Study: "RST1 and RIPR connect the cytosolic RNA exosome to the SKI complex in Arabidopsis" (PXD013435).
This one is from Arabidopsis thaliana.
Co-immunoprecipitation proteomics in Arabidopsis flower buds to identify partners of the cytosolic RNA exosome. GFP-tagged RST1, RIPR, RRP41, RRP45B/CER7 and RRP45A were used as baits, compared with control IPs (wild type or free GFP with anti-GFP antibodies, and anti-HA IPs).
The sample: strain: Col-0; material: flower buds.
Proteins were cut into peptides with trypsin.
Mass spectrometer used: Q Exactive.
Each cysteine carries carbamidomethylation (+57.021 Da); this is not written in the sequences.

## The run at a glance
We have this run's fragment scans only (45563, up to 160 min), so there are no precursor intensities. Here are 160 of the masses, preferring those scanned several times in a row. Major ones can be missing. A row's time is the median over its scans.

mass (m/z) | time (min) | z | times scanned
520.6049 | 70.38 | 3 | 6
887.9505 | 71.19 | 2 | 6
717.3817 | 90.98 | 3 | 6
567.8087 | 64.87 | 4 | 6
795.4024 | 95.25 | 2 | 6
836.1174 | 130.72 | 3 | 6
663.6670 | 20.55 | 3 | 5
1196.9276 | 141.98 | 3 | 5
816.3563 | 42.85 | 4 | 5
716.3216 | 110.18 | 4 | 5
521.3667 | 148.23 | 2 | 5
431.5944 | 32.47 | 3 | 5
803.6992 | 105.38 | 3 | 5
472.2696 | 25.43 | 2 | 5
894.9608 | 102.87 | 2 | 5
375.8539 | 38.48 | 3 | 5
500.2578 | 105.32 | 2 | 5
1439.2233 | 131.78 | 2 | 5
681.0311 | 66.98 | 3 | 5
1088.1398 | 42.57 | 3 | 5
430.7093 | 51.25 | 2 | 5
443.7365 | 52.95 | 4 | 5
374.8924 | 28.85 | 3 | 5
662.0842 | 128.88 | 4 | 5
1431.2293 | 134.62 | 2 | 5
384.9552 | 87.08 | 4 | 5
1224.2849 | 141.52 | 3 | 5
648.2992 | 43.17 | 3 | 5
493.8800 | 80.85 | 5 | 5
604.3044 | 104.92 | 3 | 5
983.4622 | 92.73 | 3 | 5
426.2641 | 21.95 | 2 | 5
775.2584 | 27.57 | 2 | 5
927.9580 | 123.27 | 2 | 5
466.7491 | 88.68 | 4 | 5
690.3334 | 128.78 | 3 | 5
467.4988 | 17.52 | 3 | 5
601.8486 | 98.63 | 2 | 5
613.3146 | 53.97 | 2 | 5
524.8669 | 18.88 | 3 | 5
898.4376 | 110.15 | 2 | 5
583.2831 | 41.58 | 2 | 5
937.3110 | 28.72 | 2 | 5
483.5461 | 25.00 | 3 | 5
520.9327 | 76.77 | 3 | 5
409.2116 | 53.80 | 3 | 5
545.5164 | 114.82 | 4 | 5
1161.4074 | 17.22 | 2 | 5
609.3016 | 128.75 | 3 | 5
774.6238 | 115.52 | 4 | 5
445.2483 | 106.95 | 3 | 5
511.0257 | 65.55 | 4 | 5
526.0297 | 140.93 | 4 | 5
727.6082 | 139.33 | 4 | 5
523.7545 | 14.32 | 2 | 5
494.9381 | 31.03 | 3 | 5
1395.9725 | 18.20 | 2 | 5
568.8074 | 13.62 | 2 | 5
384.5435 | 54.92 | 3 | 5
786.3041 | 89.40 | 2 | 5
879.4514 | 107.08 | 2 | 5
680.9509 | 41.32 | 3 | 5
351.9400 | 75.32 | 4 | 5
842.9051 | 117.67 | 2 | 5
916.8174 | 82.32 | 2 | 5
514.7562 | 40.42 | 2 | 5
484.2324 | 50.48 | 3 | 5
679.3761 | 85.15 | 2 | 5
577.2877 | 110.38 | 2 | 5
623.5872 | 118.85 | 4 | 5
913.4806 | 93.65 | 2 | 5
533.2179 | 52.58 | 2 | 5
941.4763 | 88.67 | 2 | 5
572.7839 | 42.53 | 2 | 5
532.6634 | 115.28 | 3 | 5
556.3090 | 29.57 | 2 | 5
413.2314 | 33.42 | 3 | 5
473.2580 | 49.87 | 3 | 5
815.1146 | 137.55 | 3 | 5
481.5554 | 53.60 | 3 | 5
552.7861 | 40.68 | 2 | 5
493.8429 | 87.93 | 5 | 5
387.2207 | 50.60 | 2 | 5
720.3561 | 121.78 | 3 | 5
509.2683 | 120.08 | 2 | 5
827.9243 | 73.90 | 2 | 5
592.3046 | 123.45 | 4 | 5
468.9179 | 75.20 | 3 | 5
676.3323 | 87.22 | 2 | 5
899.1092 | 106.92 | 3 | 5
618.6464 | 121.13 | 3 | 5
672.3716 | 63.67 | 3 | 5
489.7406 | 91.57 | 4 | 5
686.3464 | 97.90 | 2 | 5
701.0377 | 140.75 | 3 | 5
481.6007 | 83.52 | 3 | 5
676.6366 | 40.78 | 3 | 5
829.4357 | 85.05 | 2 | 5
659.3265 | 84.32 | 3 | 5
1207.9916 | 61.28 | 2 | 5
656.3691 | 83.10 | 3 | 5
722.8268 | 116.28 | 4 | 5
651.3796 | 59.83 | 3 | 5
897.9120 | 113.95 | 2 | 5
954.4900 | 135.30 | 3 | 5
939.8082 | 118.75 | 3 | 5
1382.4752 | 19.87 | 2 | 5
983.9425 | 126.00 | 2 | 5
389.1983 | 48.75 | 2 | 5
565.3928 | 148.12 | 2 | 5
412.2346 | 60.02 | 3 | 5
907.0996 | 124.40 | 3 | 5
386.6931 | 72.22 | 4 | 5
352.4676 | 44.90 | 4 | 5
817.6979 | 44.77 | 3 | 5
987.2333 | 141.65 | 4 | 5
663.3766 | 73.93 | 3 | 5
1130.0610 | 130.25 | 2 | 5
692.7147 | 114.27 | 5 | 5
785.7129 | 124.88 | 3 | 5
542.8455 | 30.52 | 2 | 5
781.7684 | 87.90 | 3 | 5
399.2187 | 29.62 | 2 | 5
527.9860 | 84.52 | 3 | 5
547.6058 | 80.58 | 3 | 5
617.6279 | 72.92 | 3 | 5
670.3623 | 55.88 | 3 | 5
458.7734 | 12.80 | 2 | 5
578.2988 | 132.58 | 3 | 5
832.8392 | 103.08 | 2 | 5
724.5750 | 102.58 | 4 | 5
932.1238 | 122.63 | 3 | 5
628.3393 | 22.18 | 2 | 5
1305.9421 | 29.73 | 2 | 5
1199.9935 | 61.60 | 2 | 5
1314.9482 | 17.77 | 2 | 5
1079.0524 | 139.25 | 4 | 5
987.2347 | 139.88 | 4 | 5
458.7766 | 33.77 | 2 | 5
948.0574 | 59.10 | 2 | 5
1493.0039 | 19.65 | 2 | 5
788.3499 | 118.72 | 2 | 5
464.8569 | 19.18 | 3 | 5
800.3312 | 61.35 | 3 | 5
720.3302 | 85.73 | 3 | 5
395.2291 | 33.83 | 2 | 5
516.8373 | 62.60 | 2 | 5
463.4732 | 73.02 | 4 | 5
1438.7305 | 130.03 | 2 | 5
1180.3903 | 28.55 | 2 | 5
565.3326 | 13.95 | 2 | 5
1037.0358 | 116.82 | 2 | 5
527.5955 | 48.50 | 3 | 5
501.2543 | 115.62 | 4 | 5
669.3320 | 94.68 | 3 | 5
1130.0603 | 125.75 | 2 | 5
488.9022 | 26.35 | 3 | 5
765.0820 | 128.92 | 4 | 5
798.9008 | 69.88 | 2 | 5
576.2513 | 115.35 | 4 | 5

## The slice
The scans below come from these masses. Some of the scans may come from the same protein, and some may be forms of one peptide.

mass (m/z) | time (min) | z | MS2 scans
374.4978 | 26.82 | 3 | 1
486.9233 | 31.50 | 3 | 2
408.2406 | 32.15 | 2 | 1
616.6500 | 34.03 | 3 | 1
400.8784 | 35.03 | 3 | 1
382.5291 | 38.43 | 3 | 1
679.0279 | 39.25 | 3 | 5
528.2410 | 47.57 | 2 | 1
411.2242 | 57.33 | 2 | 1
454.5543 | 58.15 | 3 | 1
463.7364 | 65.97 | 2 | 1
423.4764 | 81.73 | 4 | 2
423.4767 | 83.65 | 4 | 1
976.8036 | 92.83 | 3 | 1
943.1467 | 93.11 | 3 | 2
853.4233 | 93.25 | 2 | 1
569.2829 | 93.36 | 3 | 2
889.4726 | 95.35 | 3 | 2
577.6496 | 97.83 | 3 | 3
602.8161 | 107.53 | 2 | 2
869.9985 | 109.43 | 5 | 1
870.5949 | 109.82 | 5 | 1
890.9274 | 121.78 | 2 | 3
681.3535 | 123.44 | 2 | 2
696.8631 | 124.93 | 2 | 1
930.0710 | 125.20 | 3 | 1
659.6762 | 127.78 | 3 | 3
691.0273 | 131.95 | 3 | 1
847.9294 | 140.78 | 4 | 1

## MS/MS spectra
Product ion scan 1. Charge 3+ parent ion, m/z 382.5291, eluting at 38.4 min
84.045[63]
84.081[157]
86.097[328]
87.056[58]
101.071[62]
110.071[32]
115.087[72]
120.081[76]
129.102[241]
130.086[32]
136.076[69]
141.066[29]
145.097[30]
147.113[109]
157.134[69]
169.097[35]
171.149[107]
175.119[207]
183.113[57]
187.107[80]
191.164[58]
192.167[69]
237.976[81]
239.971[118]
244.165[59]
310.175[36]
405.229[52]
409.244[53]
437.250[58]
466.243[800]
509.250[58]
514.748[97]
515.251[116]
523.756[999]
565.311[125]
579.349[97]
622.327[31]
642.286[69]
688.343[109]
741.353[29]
Fragment ions: 84.045 [Imm-E-H2O] | 175.119 [y_1] | 187.107 [a_2] | 405.229 [y_3] | 466.243 [y_8²⁺] | 514.748 [y_9-H2O²⁺] | 515.251 [y_9-H2O²⁺ M+1] | 523.756 [y_9²⁺] | 688.343 [y_6] | 741.353 [b_7]
Best hit: VDSRGPEVMR (confidence 0.99)

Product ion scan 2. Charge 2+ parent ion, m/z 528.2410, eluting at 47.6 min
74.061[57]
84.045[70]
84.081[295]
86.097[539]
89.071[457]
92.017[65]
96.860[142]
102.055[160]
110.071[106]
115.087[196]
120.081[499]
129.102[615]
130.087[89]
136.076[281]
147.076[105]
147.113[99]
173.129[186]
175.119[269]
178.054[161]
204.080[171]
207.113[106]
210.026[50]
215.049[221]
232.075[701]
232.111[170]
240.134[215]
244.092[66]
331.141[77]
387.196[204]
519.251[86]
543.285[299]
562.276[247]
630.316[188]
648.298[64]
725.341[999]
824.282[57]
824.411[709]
Fragment ions: 84.045 [Imm-Q-NH3] | 136.076 [Imm-Y] | 175.119 [y_1] | 204.080 [a_2] | 232.075 [b_2] | 331.141 [b_3] | 562.276 [y_4] | 725.341 [y_5] | 824.411 [y_6]
Best hit: ACVYCQVR (confidence 0.98)

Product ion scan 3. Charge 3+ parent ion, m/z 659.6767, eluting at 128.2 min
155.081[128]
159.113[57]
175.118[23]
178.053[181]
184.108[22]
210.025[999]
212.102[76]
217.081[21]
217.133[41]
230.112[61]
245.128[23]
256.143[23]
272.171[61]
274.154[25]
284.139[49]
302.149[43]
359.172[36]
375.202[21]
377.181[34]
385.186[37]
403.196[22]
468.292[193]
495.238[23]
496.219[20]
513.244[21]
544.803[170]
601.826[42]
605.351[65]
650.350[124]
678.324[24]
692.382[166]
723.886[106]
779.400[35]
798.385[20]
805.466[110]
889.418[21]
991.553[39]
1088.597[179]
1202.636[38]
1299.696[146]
Fragment ions: 155.081 [b_2] | 175.118 [y_1] | 184.108 [internal-PN-CO] | 212.102 [internal-PN] | 217.133 [internal-PF-CO] | 230.112 [internal-TQ] | 245.128 [internal-PF] | 272.171 [y_2] | 274.154 [a_3] | 284.139 [b_3-H2O] | 302.149 [b_3] | 359.172 [internal-FPN] | 375.202 [a_4] | 377.181 [internal-FTQ] | 385.186 [b_4-H2O] | 403.196 [b_4] | 468.292 [y_4] | 513.244 [b_5-H2O] | 544.803 [y_9²⁺] | 601.826 [y_10²⁺] | 605.351 [y_5] | 650.350 [y_11²⁺] | 678.324 [b_6] | 692.382 [y_6] | 723.886 [y_12²⁺] | 779.400 [y_13-NH3²⁺] | 805.466 [y_7] | 889.418 [b_8] | 991.553 [y_8] | 1088.597 [y_9] | 1202.636 [y_10] | 1299.696 [y_11]
Best hit: GPFTQFPNPWLSHPVPR (confidence 0.99)

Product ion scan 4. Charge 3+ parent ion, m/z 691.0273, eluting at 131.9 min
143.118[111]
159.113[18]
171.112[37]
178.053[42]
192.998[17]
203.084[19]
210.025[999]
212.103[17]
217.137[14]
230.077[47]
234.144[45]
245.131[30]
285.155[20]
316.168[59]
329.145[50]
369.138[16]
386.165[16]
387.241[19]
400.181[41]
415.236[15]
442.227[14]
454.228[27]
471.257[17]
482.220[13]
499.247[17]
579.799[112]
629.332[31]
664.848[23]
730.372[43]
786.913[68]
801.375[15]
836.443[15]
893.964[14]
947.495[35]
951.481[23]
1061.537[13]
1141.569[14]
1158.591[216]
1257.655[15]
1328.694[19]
Fragment ions: 143.118 [a_2] | 171.112 [b_2] | 234.144 [y_2] | 285.155 [b_3] | 316.168 [internal-LMA] | 329.145 [internal-NDV] | 400.181 [b_4] | 415.236 [internal-VLMA] | 442.227 [internal-INDV] | 471.257 [a_5] | 482.220 [b_5-NH3] | 499.247 [b_5] | 579.799 [y_10²⁺] | 629.332 [y_11²⁺] | 664.848 [y_12²⁺] | 730.372 [y_13²⁺] | 786.913 [y_14²⁺] | 836.443 [y_15²⁺] | 893.964 [y_16²⁺] | 947.495 [y_8] | 1061.537 [y_9] | 1141.569 [y_10-NH3] | 1158.591 [y_10] | 1257.655 [y_11] | 1328.694 [y_12]
Best hit: GINDVLMAVPNPMRDTISK (confidence 0.99)

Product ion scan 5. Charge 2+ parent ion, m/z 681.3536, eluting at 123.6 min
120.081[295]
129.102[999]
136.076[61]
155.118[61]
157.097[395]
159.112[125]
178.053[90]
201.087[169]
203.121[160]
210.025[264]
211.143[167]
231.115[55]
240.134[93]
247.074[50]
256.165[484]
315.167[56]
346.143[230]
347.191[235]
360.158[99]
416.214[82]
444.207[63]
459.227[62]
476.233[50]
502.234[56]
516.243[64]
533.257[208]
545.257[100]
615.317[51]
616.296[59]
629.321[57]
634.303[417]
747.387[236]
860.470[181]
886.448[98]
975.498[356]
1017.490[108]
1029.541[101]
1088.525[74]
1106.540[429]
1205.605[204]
Fragment ions: 129.102 [a_2] | 157.097 [b_2] | 201.087 [y_2-H2O] | 203.121 [internal-VM-CO] | 231.115 [internal-VM] | 247.074 [internal-MD] | 256.165 [b_3] | 315.167 [internal-GEK] | 346.143 [internal-VMD] | 347.191 [y_3] | 360.158 [internal-MDL] | 416.214 [internal-TGEK] | 444.207 [internal-GEKE] | 459.227 [internal-VMDL] | 476.233 [y_4] | 502.234 [b_5] | 533.257 [y_5] | 545.257 [y_10-NH3²⁺] | 615.317 [b_6] | 616.296 [y_6-H2O] | 634.303 [y_6] | 747.387 [y_7] | 860.470 [y_8] | 975.498 [y_9] | 1088.525 [y_10-H2O] | 1106.540 [y_10] | 1205.605 [y_11]
Best hit: GVVMDLLTGEKEA (confidence 0.99)

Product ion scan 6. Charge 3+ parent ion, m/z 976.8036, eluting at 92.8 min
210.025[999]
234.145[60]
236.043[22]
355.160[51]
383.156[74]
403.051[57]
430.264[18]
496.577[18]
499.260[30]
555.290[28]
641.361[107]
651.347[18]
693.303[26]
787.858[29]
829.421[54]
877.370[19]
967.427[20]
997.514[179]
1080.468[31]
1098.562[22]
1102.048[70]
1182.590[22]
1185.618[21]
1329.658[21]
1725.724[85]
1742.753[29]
Fragment ions: 234.145 [y_2] | 430.264 [y_4] | 499.260 [y_10²⁺] | 641.361 [y_6] | 651.347 [b_7-NH3] | 829.421 [y_8] | 997.514 [y_10] | 1098.562 [y_11] | 1329.658 [y_14]
Best hit: INVNAGVSTNSAAPESSGSSTPAGMPNPVSK (confidence 0.60)

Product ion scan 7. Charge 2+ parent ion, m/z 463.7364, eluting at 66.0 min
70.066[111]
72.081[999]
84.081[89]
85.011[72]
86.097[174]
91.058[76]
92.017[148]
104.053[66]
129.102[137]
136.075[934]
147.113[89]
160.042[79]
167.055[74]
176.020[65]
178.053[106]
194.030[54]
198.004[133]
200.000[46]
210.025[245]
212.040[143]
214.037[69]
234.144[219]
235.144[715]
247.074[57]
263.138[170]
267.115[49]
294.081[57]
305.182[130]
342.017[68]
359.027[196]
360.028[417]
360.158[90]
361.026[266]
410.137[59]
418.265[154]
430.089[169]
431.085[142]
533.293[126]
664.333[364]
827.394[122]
Fragment ions: 72.081 [Imm-V] | 84.081 [Imm-K-NH3] | 86.097 [Imm-L/I] | 104.053 [Imm-M] | 129.102 [y_1-H2O] | 136.075 [Imm-Y] | 147.113 [y_1] | 234.144 [y_2] | 235.144 [a_2] | 247.074 [internal-MD] | 263.138 [b_2] | 305.182 [y_3] | 360.158 [internal-MDL] | 410.137 [internal-YMD] | 418.265 [y_4] | 533.293 [y_5] | 664.333 [y_6] | 827.394 [y_7]
Best hit: VYMDLASK (confidence 0.99)

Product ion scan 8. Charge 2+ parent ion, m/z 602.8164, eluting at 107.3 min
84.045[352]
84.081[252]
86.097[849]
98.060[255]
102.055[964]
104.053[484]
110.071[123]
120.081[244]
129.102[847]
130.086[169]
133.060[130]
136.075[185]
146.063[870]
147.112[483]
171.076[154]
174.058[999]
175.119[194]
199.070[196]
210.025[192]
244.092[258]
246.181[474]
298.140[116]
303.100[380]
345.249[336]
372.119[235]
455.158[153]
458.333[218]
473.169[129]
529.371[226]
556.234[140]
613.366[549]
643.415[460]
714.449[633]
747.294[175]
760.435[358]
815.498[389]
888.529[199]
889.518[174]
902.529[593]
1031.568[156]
Fragment ions: 84.045 [Imm-E-H2O] | 84.081 [Imm-K-NH3] | 86.097 [Imm-L/I] | 102.055 [Imm-E] | 104.053 [Imm-M] | 129.102 [y_1-H2O] | 130.086 [y_1-NH3] | 146.063 [a_1] | 147.112 [y_1] | 174.058 [b_1] | 246.181 [y_2] | 303.100 [b_2] | 345.249 [y_3] | 372.119 [b_3-H2O] | 458.333 [y_4] | 473.169 [b_4-H2O] | 529.371 [y_5] | 643.415 [y_6] | 714.449 [y_7] | 747.294 [b_7] | 815.498 [y_8] | 902.529 [y_9] | 1031.568 [y_10]
Best hit: (+42.01)-MESTANALVVK (confidence 0.99)

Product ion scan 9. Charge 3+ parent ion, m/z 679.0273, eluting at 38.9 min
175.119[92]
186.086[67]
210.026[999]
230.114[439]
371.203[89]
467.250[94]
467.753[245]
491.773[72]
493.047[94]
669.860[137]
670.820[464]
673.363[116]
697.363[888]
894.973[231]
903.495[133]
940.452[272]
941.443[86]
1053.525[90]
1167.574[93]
Fragment ions: 230.114 [b_2] | 371.203 [y_3] | 491.773 [b_9²⁺] | 669.860 [b_12²⁺] | 697.363 [y_7] | 894.973 [y_17-NH3²⁺] | 940.452 [y_9] | 1053.525 [y_10] | 1167.574 [y_11]
Best hit: TQTGRKPVNLNEPTGAHSK (confidence 0.90)

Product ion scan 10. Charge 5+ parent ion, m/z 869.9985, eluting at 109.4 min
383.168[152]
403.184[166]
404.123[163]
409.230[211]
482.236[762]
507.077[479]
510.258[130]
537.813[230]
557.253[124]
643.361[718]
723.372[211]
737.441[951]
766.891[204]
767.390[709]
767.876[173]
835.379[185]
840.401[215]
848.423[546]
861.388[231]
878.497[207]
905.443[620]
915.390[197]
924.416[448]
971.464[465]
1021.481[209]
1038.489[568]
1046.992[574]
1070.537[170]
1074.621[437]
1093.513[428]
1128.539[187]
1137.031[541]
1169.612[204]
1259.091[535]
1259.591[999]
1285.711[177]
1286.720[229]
Fragment ions: 383.168 [b_4] | 404.123 [internal-NEC] | 409.230 [y_3] | 482.236 [b_5] | 537.813 [y_9²⁺] | 643.361 [y_11²⁺] | 723.372 [y_12²⁺] | 766.891 [y_13²⁺] | 835.379 [b_17²⁺] | 848.423 [y_14²⁺] | 878.497 [y_7] | 905.443 [y_15²⁺] | 915.390 [b_18²⁺] | 924.416 [b_10] | 1021.481 [y_17²⁺] | 1074.621 [y_9] | 1093.513 [y_19²⁺] | 1137.031 [y_20²⁺] | 1259.091 [y_22²⁺] | 1259.591 [y_22²⁺ M+1] | 1285.711 [y_11] | 1286.720 [y_11 M+1]
Best hit: TSGHVPNSSGLGANFNECPFSGSTMNYSCPNPVNLNKHPR (confidence 0.90)

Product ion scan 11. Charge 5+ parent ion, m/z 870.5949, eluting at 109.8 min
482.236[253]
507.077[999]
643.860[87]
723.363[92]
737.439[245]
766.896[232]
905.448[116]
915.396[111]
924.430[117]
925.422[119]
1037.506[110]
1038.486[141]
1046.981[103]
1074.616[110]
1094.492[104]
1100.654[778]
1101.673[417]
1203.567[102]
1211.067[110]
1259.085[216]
Fragment ions: 482.236 [b_5] | 723.363 [y_12²⁺] | 766.896 [y_13²⁺] | 905.448 [y_15²⁺] | 1038.486 [b_11] | 1074.616 [y_9] | 1259.085 [y_22²⁺]
Best hit: TSGHVPN(+0.98)SSGLGANFNECPFSGSTMNYSCPNPVNLNKHPR with an M+2 precursor (confidence 0.35) or TSGHVPNSSGLGANFN(+0.98)ECPFSGSTMNYSCPNPVNLNKHPR with an M+2 precursor (confidence 0.10) or TSGHVPNSSGLGAN(+0.98)FNECPFSGSTMNYSCPNPVNLNKHPR with an M+2 precursor (confidence 0.10)

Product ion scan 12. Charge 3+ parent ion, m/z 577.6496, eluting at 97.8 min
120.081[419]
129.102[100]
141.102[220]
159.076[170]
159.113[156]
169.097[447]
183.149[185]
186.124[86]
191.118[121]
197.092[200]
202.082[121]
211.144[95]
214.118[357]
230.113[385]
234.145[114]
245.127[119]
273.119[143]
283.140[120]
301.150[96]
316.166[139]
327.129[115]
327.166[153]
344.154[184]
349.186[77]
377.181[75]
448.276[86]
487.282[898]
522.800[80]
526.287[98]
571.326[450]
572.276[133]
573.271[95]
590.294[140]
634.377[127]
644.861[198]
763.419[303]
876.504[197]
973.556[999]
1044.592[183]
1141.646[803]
Fragment ions: no ion series assigned
Best hit: none found

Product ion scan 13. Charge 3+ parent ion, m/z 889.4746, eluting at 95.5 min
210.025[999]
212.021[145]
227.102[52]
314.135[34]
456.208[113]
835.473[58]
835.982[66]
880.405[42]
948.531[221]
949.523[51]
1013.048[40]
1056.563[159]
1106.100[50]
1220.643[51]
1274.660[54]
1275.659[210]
Fragment ions: 227.102 [b_2] | 314.135 [b_3] | 456.208 [b_5] | 835.473 [y_16²⁺] | 948.531 [y_18²⁺] | 1013.048 [y_19²⁺] | 1056.563 [y_20²⁺] | 1106.100 [y_21²⁺] | 1220.643 [y_24²⁺]
Best hit: PESAAVSEPEPPTQILPPRNPVGGAR (confidence 0.90)

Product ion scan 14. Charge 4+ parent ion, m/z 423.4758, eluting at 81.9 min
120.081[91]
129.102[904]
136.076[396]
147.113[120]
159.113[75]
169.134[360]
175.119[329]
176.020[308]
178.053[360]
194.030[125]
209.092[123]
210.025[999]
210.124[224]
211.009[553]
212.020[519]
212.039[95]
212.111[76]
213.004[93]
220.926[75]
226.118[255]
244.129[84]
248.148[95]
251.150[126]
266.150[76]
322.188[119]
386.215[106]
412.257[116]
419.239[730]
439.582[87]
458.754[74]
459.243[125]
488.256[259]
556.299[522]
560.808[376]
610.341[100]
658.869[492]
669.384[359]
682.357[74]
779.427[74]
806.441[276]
Fragment ions: 120.081 [Imm-F] | 175.119 [y_1] | 210.124 [y_3²⁺] | 322.188 [y_2] | 412.257 [internal-KPVS] | 419.239 [y_3] | 439.582 [y_11³⁺] | 459.243 [y_7-NH3²⁺] | 556.299 [y_4] | 560.808 [y_9²⁺] | 610.341 [y_10²⁺] | 658.869 [y_11²⁺] | 669.384 [y_5] | 806.441 [y_6]
Best hit: MDKPVSVQHLHPFR (confidence 0.99)

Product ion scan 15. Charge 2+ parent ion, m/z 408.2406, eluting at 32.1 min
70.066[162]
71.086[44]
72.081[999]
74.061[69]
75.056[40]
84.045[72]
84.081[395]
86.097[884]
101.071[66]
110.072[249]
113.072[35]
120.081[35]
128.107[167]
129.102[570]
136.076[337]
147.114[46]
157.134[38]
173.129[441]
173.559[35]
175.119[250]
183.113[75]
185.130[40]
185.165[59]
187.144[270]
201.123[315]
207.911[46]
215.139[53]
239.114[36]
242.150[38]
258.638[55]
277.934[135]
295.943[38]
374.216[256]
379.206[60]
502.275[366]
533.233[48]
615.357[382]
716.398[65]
Fragment ions: 72.081 [Imm-V] | 74.061 [Imm-T] | 84.045 [Imm-Q-NH3] | 86.097 [Imm-L/I] | 101.071 [Imm-Q] | 173.129 [a_2] | 175.119 [y_1] | 183.113 [b_2-H2O] | 187.144 [internal-TL-CO] | 201.123 [b_2] | 215.139 [internal-TL] | 242.150 [internal-LQ] | 374.216 [y_3] | 502.275 [y_4] | 615.357 [y_5] | 716.398 [y_6]
Best hit: VTLQAQR (confidence 0.98)

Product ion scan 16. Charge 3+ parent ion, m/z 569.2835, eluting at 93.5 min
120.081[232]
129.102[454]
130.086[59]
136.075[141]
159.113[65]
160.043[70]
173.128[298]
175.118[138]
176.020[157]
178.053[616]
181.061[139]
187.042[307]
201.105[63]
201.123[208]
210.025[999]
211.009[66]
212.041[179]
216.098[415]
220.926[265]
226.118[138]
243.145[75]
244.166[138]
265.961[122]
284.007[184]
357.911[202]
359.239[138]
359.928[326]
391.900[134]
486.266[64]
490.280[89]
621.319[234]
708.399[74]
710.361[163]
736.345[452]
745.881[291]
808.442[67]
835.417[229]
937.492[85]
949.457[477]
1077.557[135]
Fragment ions: 175.118 [y_1] | 216.098 [b_2] | 359.239 [y_3] | 490.280 [y_4] | 621.319 [y_5] | 710.361 [y_12²⁺] | 736.345 [y_6] | 745.881 [y_13²⁺] | 835.417 [y_7] | 949.457 [y_8] | 1077.557 [y_9]
Best hit: SQADINKNVDMMLAR (confidence 0.99)

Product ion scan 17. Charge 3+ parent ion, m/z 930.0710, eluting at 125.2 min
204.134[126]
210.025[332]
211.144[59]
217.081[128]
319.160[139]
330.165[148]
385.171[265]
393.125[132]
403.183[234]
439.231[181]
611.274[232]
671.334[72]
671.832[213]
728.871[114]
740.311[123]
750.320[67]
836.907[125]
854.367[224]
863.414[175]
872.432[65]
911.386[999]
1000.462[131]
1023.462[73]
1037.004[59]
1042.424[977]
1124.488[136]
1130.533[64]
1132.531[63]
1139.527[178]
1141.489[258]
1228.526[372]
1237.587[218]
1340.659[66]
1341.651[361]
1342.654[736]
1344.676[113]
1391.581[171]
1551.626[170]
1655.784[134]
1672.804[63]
Fragment ions: 211.144 [b_2-NH3] | 439.231 [y_3] | 611.274 [y_5] | 740.311 [y_6] | 750.320 [b_6] | 854.367 [y_7] | 863.414 [b_7] | 911.386 [y_8] | 1023.462 [b_8] | 1042.424 [y_9] | 1124.488 [b_9] | 1141.489 [y_10] | 1228.526 [y_11] | 1237.587 [b_10] | 1391.581 [y_12] | 1551.626 [y_13]
Best hit: VKEDYDLCTICYSVMGNEGDYTR (confidence 0.99)

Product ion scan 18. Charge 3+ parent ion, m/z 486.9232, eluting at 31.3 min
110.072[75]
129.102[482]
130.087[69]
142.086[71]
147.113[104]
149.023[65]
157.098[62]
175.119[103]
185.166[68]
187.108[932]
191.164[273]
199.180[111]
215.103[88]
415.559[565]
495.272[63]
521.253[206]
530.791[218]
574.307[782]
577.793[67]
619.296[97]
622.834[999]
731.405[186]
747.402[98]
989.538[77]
Fragment ions: 175.119 [y_1] | 187.108 [a_2] | 215.103 [b_2] | 415.559 [y_12³⁺] | 495.272 [y_9²⁺] | 530.791 [y_10²⁺] | 574.307 [y_11²⁺] | 622.834 [y_12²⁺] | 747.402 [y_6] | 989.538 [y_9]
Best hit: DVPSAGGKKDISER (confidence 0.99)

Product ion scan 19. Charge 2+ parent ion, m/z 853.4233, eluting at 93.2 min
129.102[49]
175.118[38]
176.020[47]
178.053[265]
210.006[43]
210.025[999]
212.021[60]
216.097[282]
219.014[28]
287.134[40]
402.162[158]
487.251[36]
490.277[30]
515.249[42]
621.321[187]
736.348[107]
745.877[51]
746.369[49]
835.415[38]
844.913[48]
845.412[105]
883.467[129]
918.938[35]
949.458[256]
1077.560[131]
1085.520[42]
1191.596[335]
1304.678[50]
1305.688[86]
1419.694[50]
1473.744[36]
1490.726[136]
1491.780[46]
The same neutral mass as scan 16, at another charge and at about the same time. The peaks in common include scan 16's y_1, y_4, y_5, y_6, y_7, y_8, y_9 and y_13²⁺.
Fragment ions: 175.118 [y_1] | 216.097 [b_2] | 287.134 [b_3] | 402.162 [b_4] | 487.251 [a_5] | 490.277 [y_4] | 515.249 [b_5] | 621.321 [y_5] | 736.348 [y_6] | 745.877 [y_13²⁺] | 835.415 [y_7] | 844.913 [p-NH3²⁺] | 949.458 [y_8] | 1077.560 [y_9] | 1085.520 [b_10] | 1191.596 [y_10] | 1304.678 [y_11] | 1419.694 [y_12] | 1490.726 [y_13]
Best hit: SQADINKNVDMMLAR (confidence 0.99)

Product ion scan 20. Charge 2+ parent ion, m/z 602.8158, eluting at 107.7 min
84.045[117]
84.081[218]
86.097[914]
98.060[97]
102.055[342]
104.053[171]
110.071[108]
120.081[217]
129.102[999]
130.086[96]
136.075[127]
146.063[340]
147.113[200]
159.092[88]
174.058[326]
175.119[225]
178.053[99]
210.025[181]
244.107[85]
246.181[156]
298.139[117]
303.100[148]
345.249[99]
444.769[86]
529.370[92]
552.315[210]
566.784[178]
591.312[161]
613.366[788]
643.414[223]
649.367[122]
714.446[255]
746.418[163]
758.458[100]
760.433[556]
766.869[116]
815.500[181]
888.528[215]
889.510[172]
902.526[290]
The same precursor as scan 8 and at about the same time. Recurring here: that scan's y_1, y_2, y_3, y_5, y_6, y_7, y_8 and y_9.
Fragment ions: 84.045 [Imm-E-H2O] | 84.081 [Imm-K-NH3] | 86.097 [Imm-L/I] | 102.055 [Imm-E] | 104.053 [Imm-M] | 129.102 [y_1-H2O] | 130.086 [y_1-NH3] | 146.063 [a_1] | 147.113 [y_1] | 174.058 [b_1] | 246.181 [y_2] | 303.100 [b_2] | 345.249 [y_3] | 529.370 [y_5] | 643.414 [y_6] | 714.446 [y_7] | 815.500 [y_8] | 902.526 [y_9]
Best hit: (+42.01)-MESTANALVVK (confidence 0.99)

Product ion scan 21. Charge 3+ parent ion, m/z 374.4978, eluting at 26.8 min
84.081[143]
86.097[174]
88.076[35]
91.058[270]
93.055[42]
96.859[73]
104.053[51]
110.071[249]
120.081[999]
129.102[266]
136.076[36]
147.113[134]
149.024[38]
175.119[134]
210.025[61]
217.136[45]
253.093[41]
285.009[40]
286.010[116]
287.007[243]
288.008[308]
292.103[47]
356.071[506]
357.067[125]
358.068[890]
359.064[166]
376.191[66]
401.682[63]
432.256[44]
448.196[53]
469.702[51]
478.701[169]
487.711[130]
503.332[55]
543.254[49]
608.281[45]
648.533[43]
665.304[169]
Fragment ions: 104.053 [Imm-M] | 110.071 [Imm-H] | 120.081 [Imm-F] | 175.119 [y_1] | 376.191 [y_3] | 401.682 [y_7²⁺] | 478.701 [y_9-H2O²⁺] | 487.711 [y_9²⁺] | 608.281 [y_5] | 665.304 [y_6]
Best hit: FGDHGTMNSR (confidence 0.99)

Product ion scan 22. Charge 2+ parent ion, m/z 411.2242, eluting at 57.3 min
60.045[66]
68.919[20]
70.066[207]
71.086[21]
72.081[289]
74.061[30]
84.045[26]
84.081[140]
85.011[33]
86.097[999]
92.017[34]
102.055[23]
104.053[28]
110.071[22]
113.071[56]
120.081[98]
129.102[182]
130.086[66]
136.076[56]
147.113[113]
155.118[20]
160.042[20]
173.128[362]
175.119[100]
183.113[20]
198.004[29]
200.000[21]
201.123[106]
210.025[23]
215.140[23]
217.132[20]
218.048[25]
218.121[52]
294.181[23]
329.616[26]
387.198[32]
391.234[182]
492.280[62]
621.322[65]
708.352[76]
Fragment ions: 60.045 [Imm-S] | 70.066 [Imm-P] | 74.061 [Imm-T] | 84.045 [Imm-E-H2O] | 84.081 [Imm-K-NH3] | 86.097 [Imm-L/I] | 102.055 [Imm-E] | 120.081 [Imm-F] | 129.102 [y_1-H2O] | 130.086 [y_1-NH3] | 147.113 [y_1] | 173.128 [a_2] | 183.113 [b_2-H2O] | 201.123 [b_2] | 294.181 [y_2] | 391.234 [y_3] | 492.280 [y_4] | 621.322 [y_5] | 708.352 [y_6]
Best hit: LSETPFK (confidence 0.99)

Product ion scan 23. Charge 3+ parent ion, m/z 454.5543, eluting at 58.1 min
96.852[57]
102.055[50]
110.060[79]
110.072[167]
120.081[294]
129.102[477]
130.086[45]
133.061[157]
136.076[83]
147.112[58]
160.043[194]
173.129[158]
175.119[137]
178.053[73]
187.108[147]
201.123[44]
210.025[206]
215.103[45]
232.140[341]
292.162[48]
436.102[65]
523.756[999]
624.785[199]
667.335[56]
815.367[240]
Fragment ions: 173.129 [a_2] | 175.119 [y_1] | 201.123 [b_2] | 232.140 [y_2] | 523.756 [y_9²⁺] | 624.785 [y_11²⁺]
Best hit: LSDPMIRDSDGR (confidence 0.90)

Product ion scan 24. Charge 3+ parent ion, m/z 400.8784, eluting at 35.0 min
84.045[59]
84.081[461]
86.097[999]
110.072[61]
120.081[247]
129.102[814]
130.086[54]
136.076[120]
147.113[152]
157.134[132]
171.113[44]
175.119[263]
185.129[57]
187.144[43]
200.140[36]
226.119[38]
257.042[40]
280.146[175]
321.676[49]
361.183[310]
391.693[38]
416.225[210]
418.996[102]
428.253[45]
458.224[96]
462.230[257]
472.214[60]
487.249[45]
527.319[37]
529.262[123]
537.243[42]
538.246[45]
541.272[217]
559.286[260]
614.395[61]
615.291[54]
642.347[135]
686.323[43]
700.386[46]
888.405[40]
Fragment ions: 84.045 [Imm-E-H2O] | 84.081 [Imm-K-NH3] | 86.097 [Imm-L/I] | 157.134 [a_2] | 175.119 [y_1] | 185.129 [b_2] | 200.140 [internal-AK] | 280.146 [y_5²⁺] | 321.676 [b_6²⁺] | 361.183 [y_3] | 428.253 [b_4] | 458.224 [internal-KDVD] | 462.230 [y_4] | 527.319 [b_5] | 541.272 [y_5-H2O] | 559.286 [y_5] | 642.347 [b_6] | 888.405 [y_8]
Best hit: LAKDVDPTGER (confidence 0.99)

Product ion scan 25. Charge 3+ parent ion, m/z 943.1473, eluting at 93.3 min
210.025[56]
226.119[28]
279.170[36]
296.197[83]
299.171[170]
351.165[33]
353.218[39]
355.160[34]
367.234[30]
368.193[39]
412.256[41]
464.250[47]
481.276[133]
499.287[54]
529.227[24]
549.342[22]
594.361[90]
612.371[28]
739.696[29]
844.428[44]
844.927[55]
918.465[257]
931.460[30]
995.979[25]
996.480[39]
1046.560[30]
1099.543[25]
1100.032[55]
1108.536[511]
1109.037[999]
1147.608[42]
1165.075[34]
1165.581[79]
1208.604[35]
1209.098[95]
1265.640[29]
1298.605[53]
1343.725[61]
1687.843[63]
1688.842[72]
Fragment ions: 226.119 [internal-PQ] | 299.171 [b_3] | 355.160 [internal-PQE] | 412.256 [b_4] | 481.276 [b_5-H2O] | 499.287 [b_5] | 529.227 [internal-PQESS] | 594.361 [b_6-H2O] | 612.371 [b_6] | 844.428 [y_17²⁺] | 844.927 [y_17²⁺ M+1] | 918.465 [y_10] | 931.460 [y_19²⁺] | 995.979 [y_20²⁺] | 996.480 [y_20²⁺ M+1] | 1046.560 [y_11] | 1108.536 [y_22²⁺] | 1109.037 [y_22²⁺ M+1] | 1147.608 [y_12] | 1165.075 [y_23²⁺] | 1165.581 [y_23²⁺ M+1] | 1343.725 [y_14] | 1687.843 [y_17] | 1688.842 [y_17 M+1]
Best hit: LGQLSIPQESSPCSPVTKPGSSGASLSR (confidence 0.90)

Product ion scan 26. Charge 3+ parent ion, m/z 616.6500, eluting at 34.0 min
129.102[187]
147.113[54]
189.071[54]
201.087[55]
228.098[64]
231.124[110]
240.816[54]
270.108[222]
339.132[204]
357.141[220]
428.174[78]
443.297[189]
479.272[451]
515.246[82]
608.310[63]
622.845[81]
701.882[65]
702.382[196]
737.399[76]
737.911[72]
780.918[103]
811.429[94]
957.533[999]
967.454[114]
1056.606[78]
Fragment ions: no ion series assigned
Best hit: none found

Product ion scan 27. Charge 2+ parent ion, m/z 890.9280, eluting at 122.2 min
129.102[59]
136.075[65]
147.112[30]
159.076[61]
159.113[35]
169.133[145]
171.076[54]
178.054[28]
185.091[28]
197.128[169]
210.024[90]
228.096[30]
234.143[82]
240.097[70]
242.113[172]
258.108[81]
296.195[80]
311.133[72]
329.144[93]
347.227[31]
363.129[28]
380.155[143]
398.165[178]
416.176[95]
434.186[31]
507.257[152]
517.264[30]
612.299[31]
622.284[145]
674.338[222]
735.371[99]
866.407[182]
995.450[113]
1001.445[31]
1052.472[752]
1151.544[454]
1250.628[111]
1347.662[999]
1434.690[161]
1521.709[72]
Fragment ions: 129.102 [y_1-H2O] | 147.112 [y_1] | 159.076 [b_2] | 169.133 [internal-PV-CO] | 185.091 [internal-SP] | 197.128 [internal-PV] | 234.143 [y_2] | 242.113 [b_3-H2O] | 296.195 [internal-PVV] | 329.144 [b_4-H2O] | 347.227 [y_3] | 416.176 [b_5-H2O] | 434.186 [b_5] | 507.257 [y_4] | 612.299 [b_7-H2O] | 622.284 [y_5] | 674.338 [y_12²⁺] | 735.371 [y_6] | 866.407 [y_7] | 995.450 [y_8] | 1052.472 [y_9] | 1151.544 [y_10] | 1347.662 [y_12] | 1434.690 [y_13] | 1521.709 [y_14]
Best hit: ASTSSPVVGEMLDCISK (confidence 0.99)

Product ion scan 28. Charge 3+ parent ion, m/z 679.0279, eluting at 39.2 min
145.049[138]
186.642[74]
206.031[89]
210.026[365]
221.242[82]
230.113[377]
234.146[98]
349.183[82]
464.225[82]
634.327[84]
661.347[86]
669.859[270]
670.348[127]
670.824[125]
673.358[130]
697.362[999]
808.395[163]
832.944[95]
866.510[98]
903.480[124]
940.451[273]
Same precursor as scan 9 and at about the same time. Shared peaks include scan 9's b_2, b_12²⁺, y_7 and y_9.
Fragment ions: 230.113 [b_2] | 234.146 [y_2] | 349.183 [y_7²⁺] | 464.225 [internal-PTGAH] | 661.347 [b_12-NH3²⁺] | 669.859 [b_12²⁺] | 673.358 [p-NH3³⁺] | 697.362 [y_7] | 808.395 [y_8-H2O] | 832.944 [b_16²⁺] | 903.480 [y_17²⁺] | 940.451 [y_9]
Best hit: TQTGRKPVNLNEPTGAHSK (confidence 0.90)

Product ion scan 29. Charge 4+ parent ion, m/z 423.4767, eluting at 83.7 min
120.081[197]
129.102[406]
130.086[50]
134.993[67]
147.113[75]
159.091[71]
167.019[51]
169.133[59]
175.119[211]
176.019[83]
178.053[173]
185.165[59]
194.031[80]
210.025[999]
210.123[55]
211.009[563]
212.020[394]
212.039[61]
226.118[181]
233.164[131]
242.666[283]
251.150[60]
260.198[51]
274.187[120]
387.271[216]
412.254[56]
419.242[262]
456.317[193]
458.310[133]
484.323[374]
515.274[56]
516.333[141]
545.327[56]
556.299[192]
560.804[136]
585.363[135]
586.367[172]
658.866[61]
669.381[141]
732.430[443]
Same precursor as scan 14, but 2 min later. Recurring here: that scan's y_1, y_3, y_3²⁺, y_4, y_5, y_9²⁺ and y_11²⁺.
Fragment ions: 120.081 [Imm-F] | 175.119 [y_1] | 210.123 [y_3²⁺] | 419.242 [y_3] | 556.299 [y_4] | 560.804 [y_9²⁺] | 658.866 [y_11²⁺] | 669.381 [y_5]
Best hit: MDKPVSVQHLHPFR (confidence 0.90)

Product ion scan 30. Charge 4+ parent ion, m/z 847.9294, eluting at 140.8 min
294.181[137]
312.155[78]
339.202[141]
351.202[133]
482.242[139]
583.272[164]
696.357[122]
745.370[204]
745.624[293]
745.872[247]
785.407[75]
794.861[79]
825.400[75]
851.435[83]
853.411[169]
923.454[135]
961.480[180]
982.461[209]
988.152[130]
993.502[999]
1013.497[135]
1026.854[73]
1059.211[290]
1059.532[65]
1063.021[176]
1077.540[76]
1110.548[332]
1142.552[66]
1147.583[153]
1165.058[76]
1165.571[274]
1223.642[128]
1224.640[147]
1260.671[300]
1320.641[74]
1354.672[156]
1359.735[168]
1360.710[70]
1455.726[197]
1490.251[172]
Fragment ions: 294.181 [y_2] | 312.155 [b_3] | 339.202 [internal-PLQ] | 351.202 [y_3] | 482.242 [y_4] | 583.272 [internal-PLQED] | 696.357 [internal-PLQEDI] | 853.411 [y_7] | 923.454 [y_23³⁺] | 982.461 [y_8] | 1013.497 [y_17²⁺] | 1077.540 [y_18²⁺] | 1110.548 [y_9] | 1223.642 [y_10] | 1224.640 [y_10 M+1] | 1320.641 [y_22²⁺] | 1354.672 [y_11] | 1455.726 [y_12]
Best hit: DVPVPLQEDIEKNDVEITMLKELEEMGFK (confidence 0.99)

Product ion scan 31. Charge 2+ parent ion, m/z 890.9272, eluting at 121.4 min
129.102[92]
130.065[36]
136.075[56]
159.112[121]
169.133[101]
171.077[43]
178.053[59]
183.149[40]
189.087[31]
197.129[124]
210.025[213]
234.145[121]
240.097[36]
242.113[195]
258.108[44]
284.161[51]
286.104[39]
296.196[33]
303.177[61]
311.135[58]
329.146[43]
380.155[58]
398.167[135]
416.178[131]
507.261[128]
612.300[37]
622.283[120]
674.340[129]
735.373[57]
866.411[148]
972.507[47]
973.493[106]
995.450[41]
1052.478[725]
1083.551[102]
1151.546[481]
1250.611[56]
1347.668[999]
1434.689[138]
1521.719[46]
Same precursor as scan 27. Recurring here: that scan's y_7, y_8, y_9, y_10, y_12, y_12²⁺, y_13 and y_14.
Fragment ions: 129.102 [y_1-H2O] | 169.133 [internal-PV-CO] | 171.077 [internal-ST-H2O] | 189.087 [internal-ST] | 197.129 [internal-PV] | 234.145 [y_2] | 242.113 [b_3-H2O] | 284.161 [internal-SPV] | 296.196 [internal-PVV] | 329.146 [b_4-H2O] | 416.178 [b_5-H2O] | 507.261 [y_4] | 612.300 [b_7-H2O] | 622.283 [y_5] | 674.340 [y_12²⁺] | 735.373 [y_6] | 866.411 [y_7] | 995.450 [y_8] | 1052.478 [y_9] | 1151.546 [y_10] | 1250.611 [y_11] | 1347.668 [y_12] | 1434.689 [y_13] | 1521.719 [y_14]
Best hit: ASTSSPVVGEMLDCISK (confidence 0.99)

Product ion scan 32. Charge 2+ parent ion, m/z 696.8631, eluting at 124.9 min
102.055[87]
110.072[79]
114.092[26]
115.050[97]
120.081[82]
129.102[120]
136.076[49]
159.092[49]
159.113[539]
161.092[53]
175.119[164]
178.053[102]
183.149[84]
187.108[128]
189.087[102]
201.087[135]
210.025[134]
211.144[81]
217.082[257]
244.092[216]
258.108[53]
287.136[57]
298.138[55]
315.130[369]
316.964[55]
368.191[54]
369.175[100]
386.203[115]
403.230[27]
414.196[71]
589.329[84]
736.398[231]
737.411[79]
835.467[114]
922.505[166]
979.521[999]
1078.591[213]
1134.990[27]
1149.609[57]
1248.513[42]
Fragment ions: 102.055 [Imm-E] | 115.050 [b_2] | 120.081 [Imm-F] | 159.113 [internal-SV-CO] | 175.119 [y_1] | 187.108 [internal-SV] | 201.087 [internal-EA] | 244.092 [b_3] | 258.108 [internal-GEA] | 287.136 [a_4] | 315.130 [b_4] | 386.203 [y_3-NH3] | 403.230 [y_3] | 414.196 [b_5] | 589.329 [y_5] | 736.398 [y_6] | 835.467 [y_7] | 922.505 [y_8] | 979.521 [y_9] | 1078.591 [y_10]
Best hit: GGEAVGSVFSVLDR (confidence 0.99)

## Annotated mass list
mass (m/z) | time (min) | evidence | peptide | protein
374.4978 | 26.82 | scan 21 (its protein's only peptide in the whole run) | FGDHGTMNSR | ELF3 (rests on one peptide)
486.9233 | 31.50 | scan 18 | DVPSAGGKKDISER | NBR1
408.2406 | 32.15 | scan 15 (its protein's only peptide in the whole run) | VTLQAQR | PVA21 (rests on one peptide)
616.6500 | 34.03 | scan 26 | not assigned | -
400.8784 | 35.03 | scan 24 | LAKDVDPTGER | DRP1E
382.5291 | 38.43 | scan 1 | VDSRGPEVMR | EMB1467
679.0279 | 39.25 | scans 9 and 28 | TQTGRKPVNLNEPTGAHSK | NBR1
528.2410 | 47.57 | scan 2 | ACVYCQVR | DRP1E
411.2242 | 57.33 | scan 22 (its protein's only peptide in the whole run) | LSETPFK | At1g75140 (rests on one peptide)
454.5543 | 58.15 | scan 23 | LSDPMIRDSDGR | EMB1467
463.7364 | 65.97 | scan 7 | VYMDLASK | NBR1
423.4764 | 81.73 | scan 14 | MDKPVSVQHLHPFR | NBR1
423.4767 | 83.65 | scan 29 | MDKPVSVQHLHPFR | NBR1
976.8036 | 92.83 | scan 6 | INVNAGVSTNSAAPESSGSSTPAGMPNPVSK (uncertain) | NBR1, if the peptide is right
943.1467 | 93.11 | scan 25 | LGQLSIPQESSPCSPVTKPGSSGASLSR | NBR1
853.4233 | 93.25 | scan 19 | SQADINKNVDMMLAR | DRP1E
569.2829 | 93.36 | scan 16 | SQADINKNVDMMLAR | DRP1E
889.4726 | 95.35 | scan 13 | PESAAVSEPEPPTQILPPRNPVGGAR | EMB1467
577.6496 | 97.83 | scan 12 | not assigned | -
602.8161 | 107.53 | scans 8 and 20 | (+42.01)-MESTANALVVK | NBR1
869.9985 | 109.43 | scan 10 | TSGHVPNSSGLGANFNECPFSGSTMNYSCPNPVNLNKHPR | NBR1
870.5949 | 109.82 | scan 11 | TSGHVPN(+0.98)SSGLGANFNECPFSGSTMNYSCPNPVNLNKHPR with an M+2 precursor (only a guess) | NBR1, if the peptide is right
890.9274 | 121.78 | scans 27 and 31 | ASTSSPVVGEMLDCISK | NBR1
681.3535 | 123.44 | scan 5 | GVVMDLLTGEKEA | NBR1
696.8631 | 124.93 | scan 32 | GGEAVGSVFSVLDR | ABCB19
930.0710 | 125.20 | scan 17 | VKEDYDLCTICYSVMGNEGDYTR | NBR1
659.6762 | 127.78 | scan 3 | GPFTQFPNPWLSHPVPR | NBR1
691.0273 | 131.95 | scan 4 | GINDVLMAVPNPMRDTISK | NBR1
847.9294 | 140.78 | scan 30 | DVPVPLQEDIEKNDVEITMLKELEEMGFK | NBR1

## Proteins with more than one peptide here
- Scans 1, 13 and 23: 3 peptides of NADH dehydrogenase [ubiquinone] iron-sulfur protein 1, mitochondrial (EMB1467, Q9FGI6). These scans cover residues 39-64, 305-314 and 344-355 of its 748 residues.
- Scans 2, 16, 19 and 24: 3 peptides of Phragmoplastin DRP1E (DRP1E, Q9FNX5). These scans cover residues 201-211, 250-264 and 557-564 of its 624 residues.
- Scans 3, 4, 5, 7, 8, 9, 10, 14, 17, 18, 20, 25, 27, 28, 29, 30 and 31: 13 peptides of Protein NBR1 homolog (NBR1, Q9SB64). These scans cover residues 1-11, 121-265, 308-361, 604-632 and 692-704 of its 704 residues. Scans 6 and 11 may belong here too.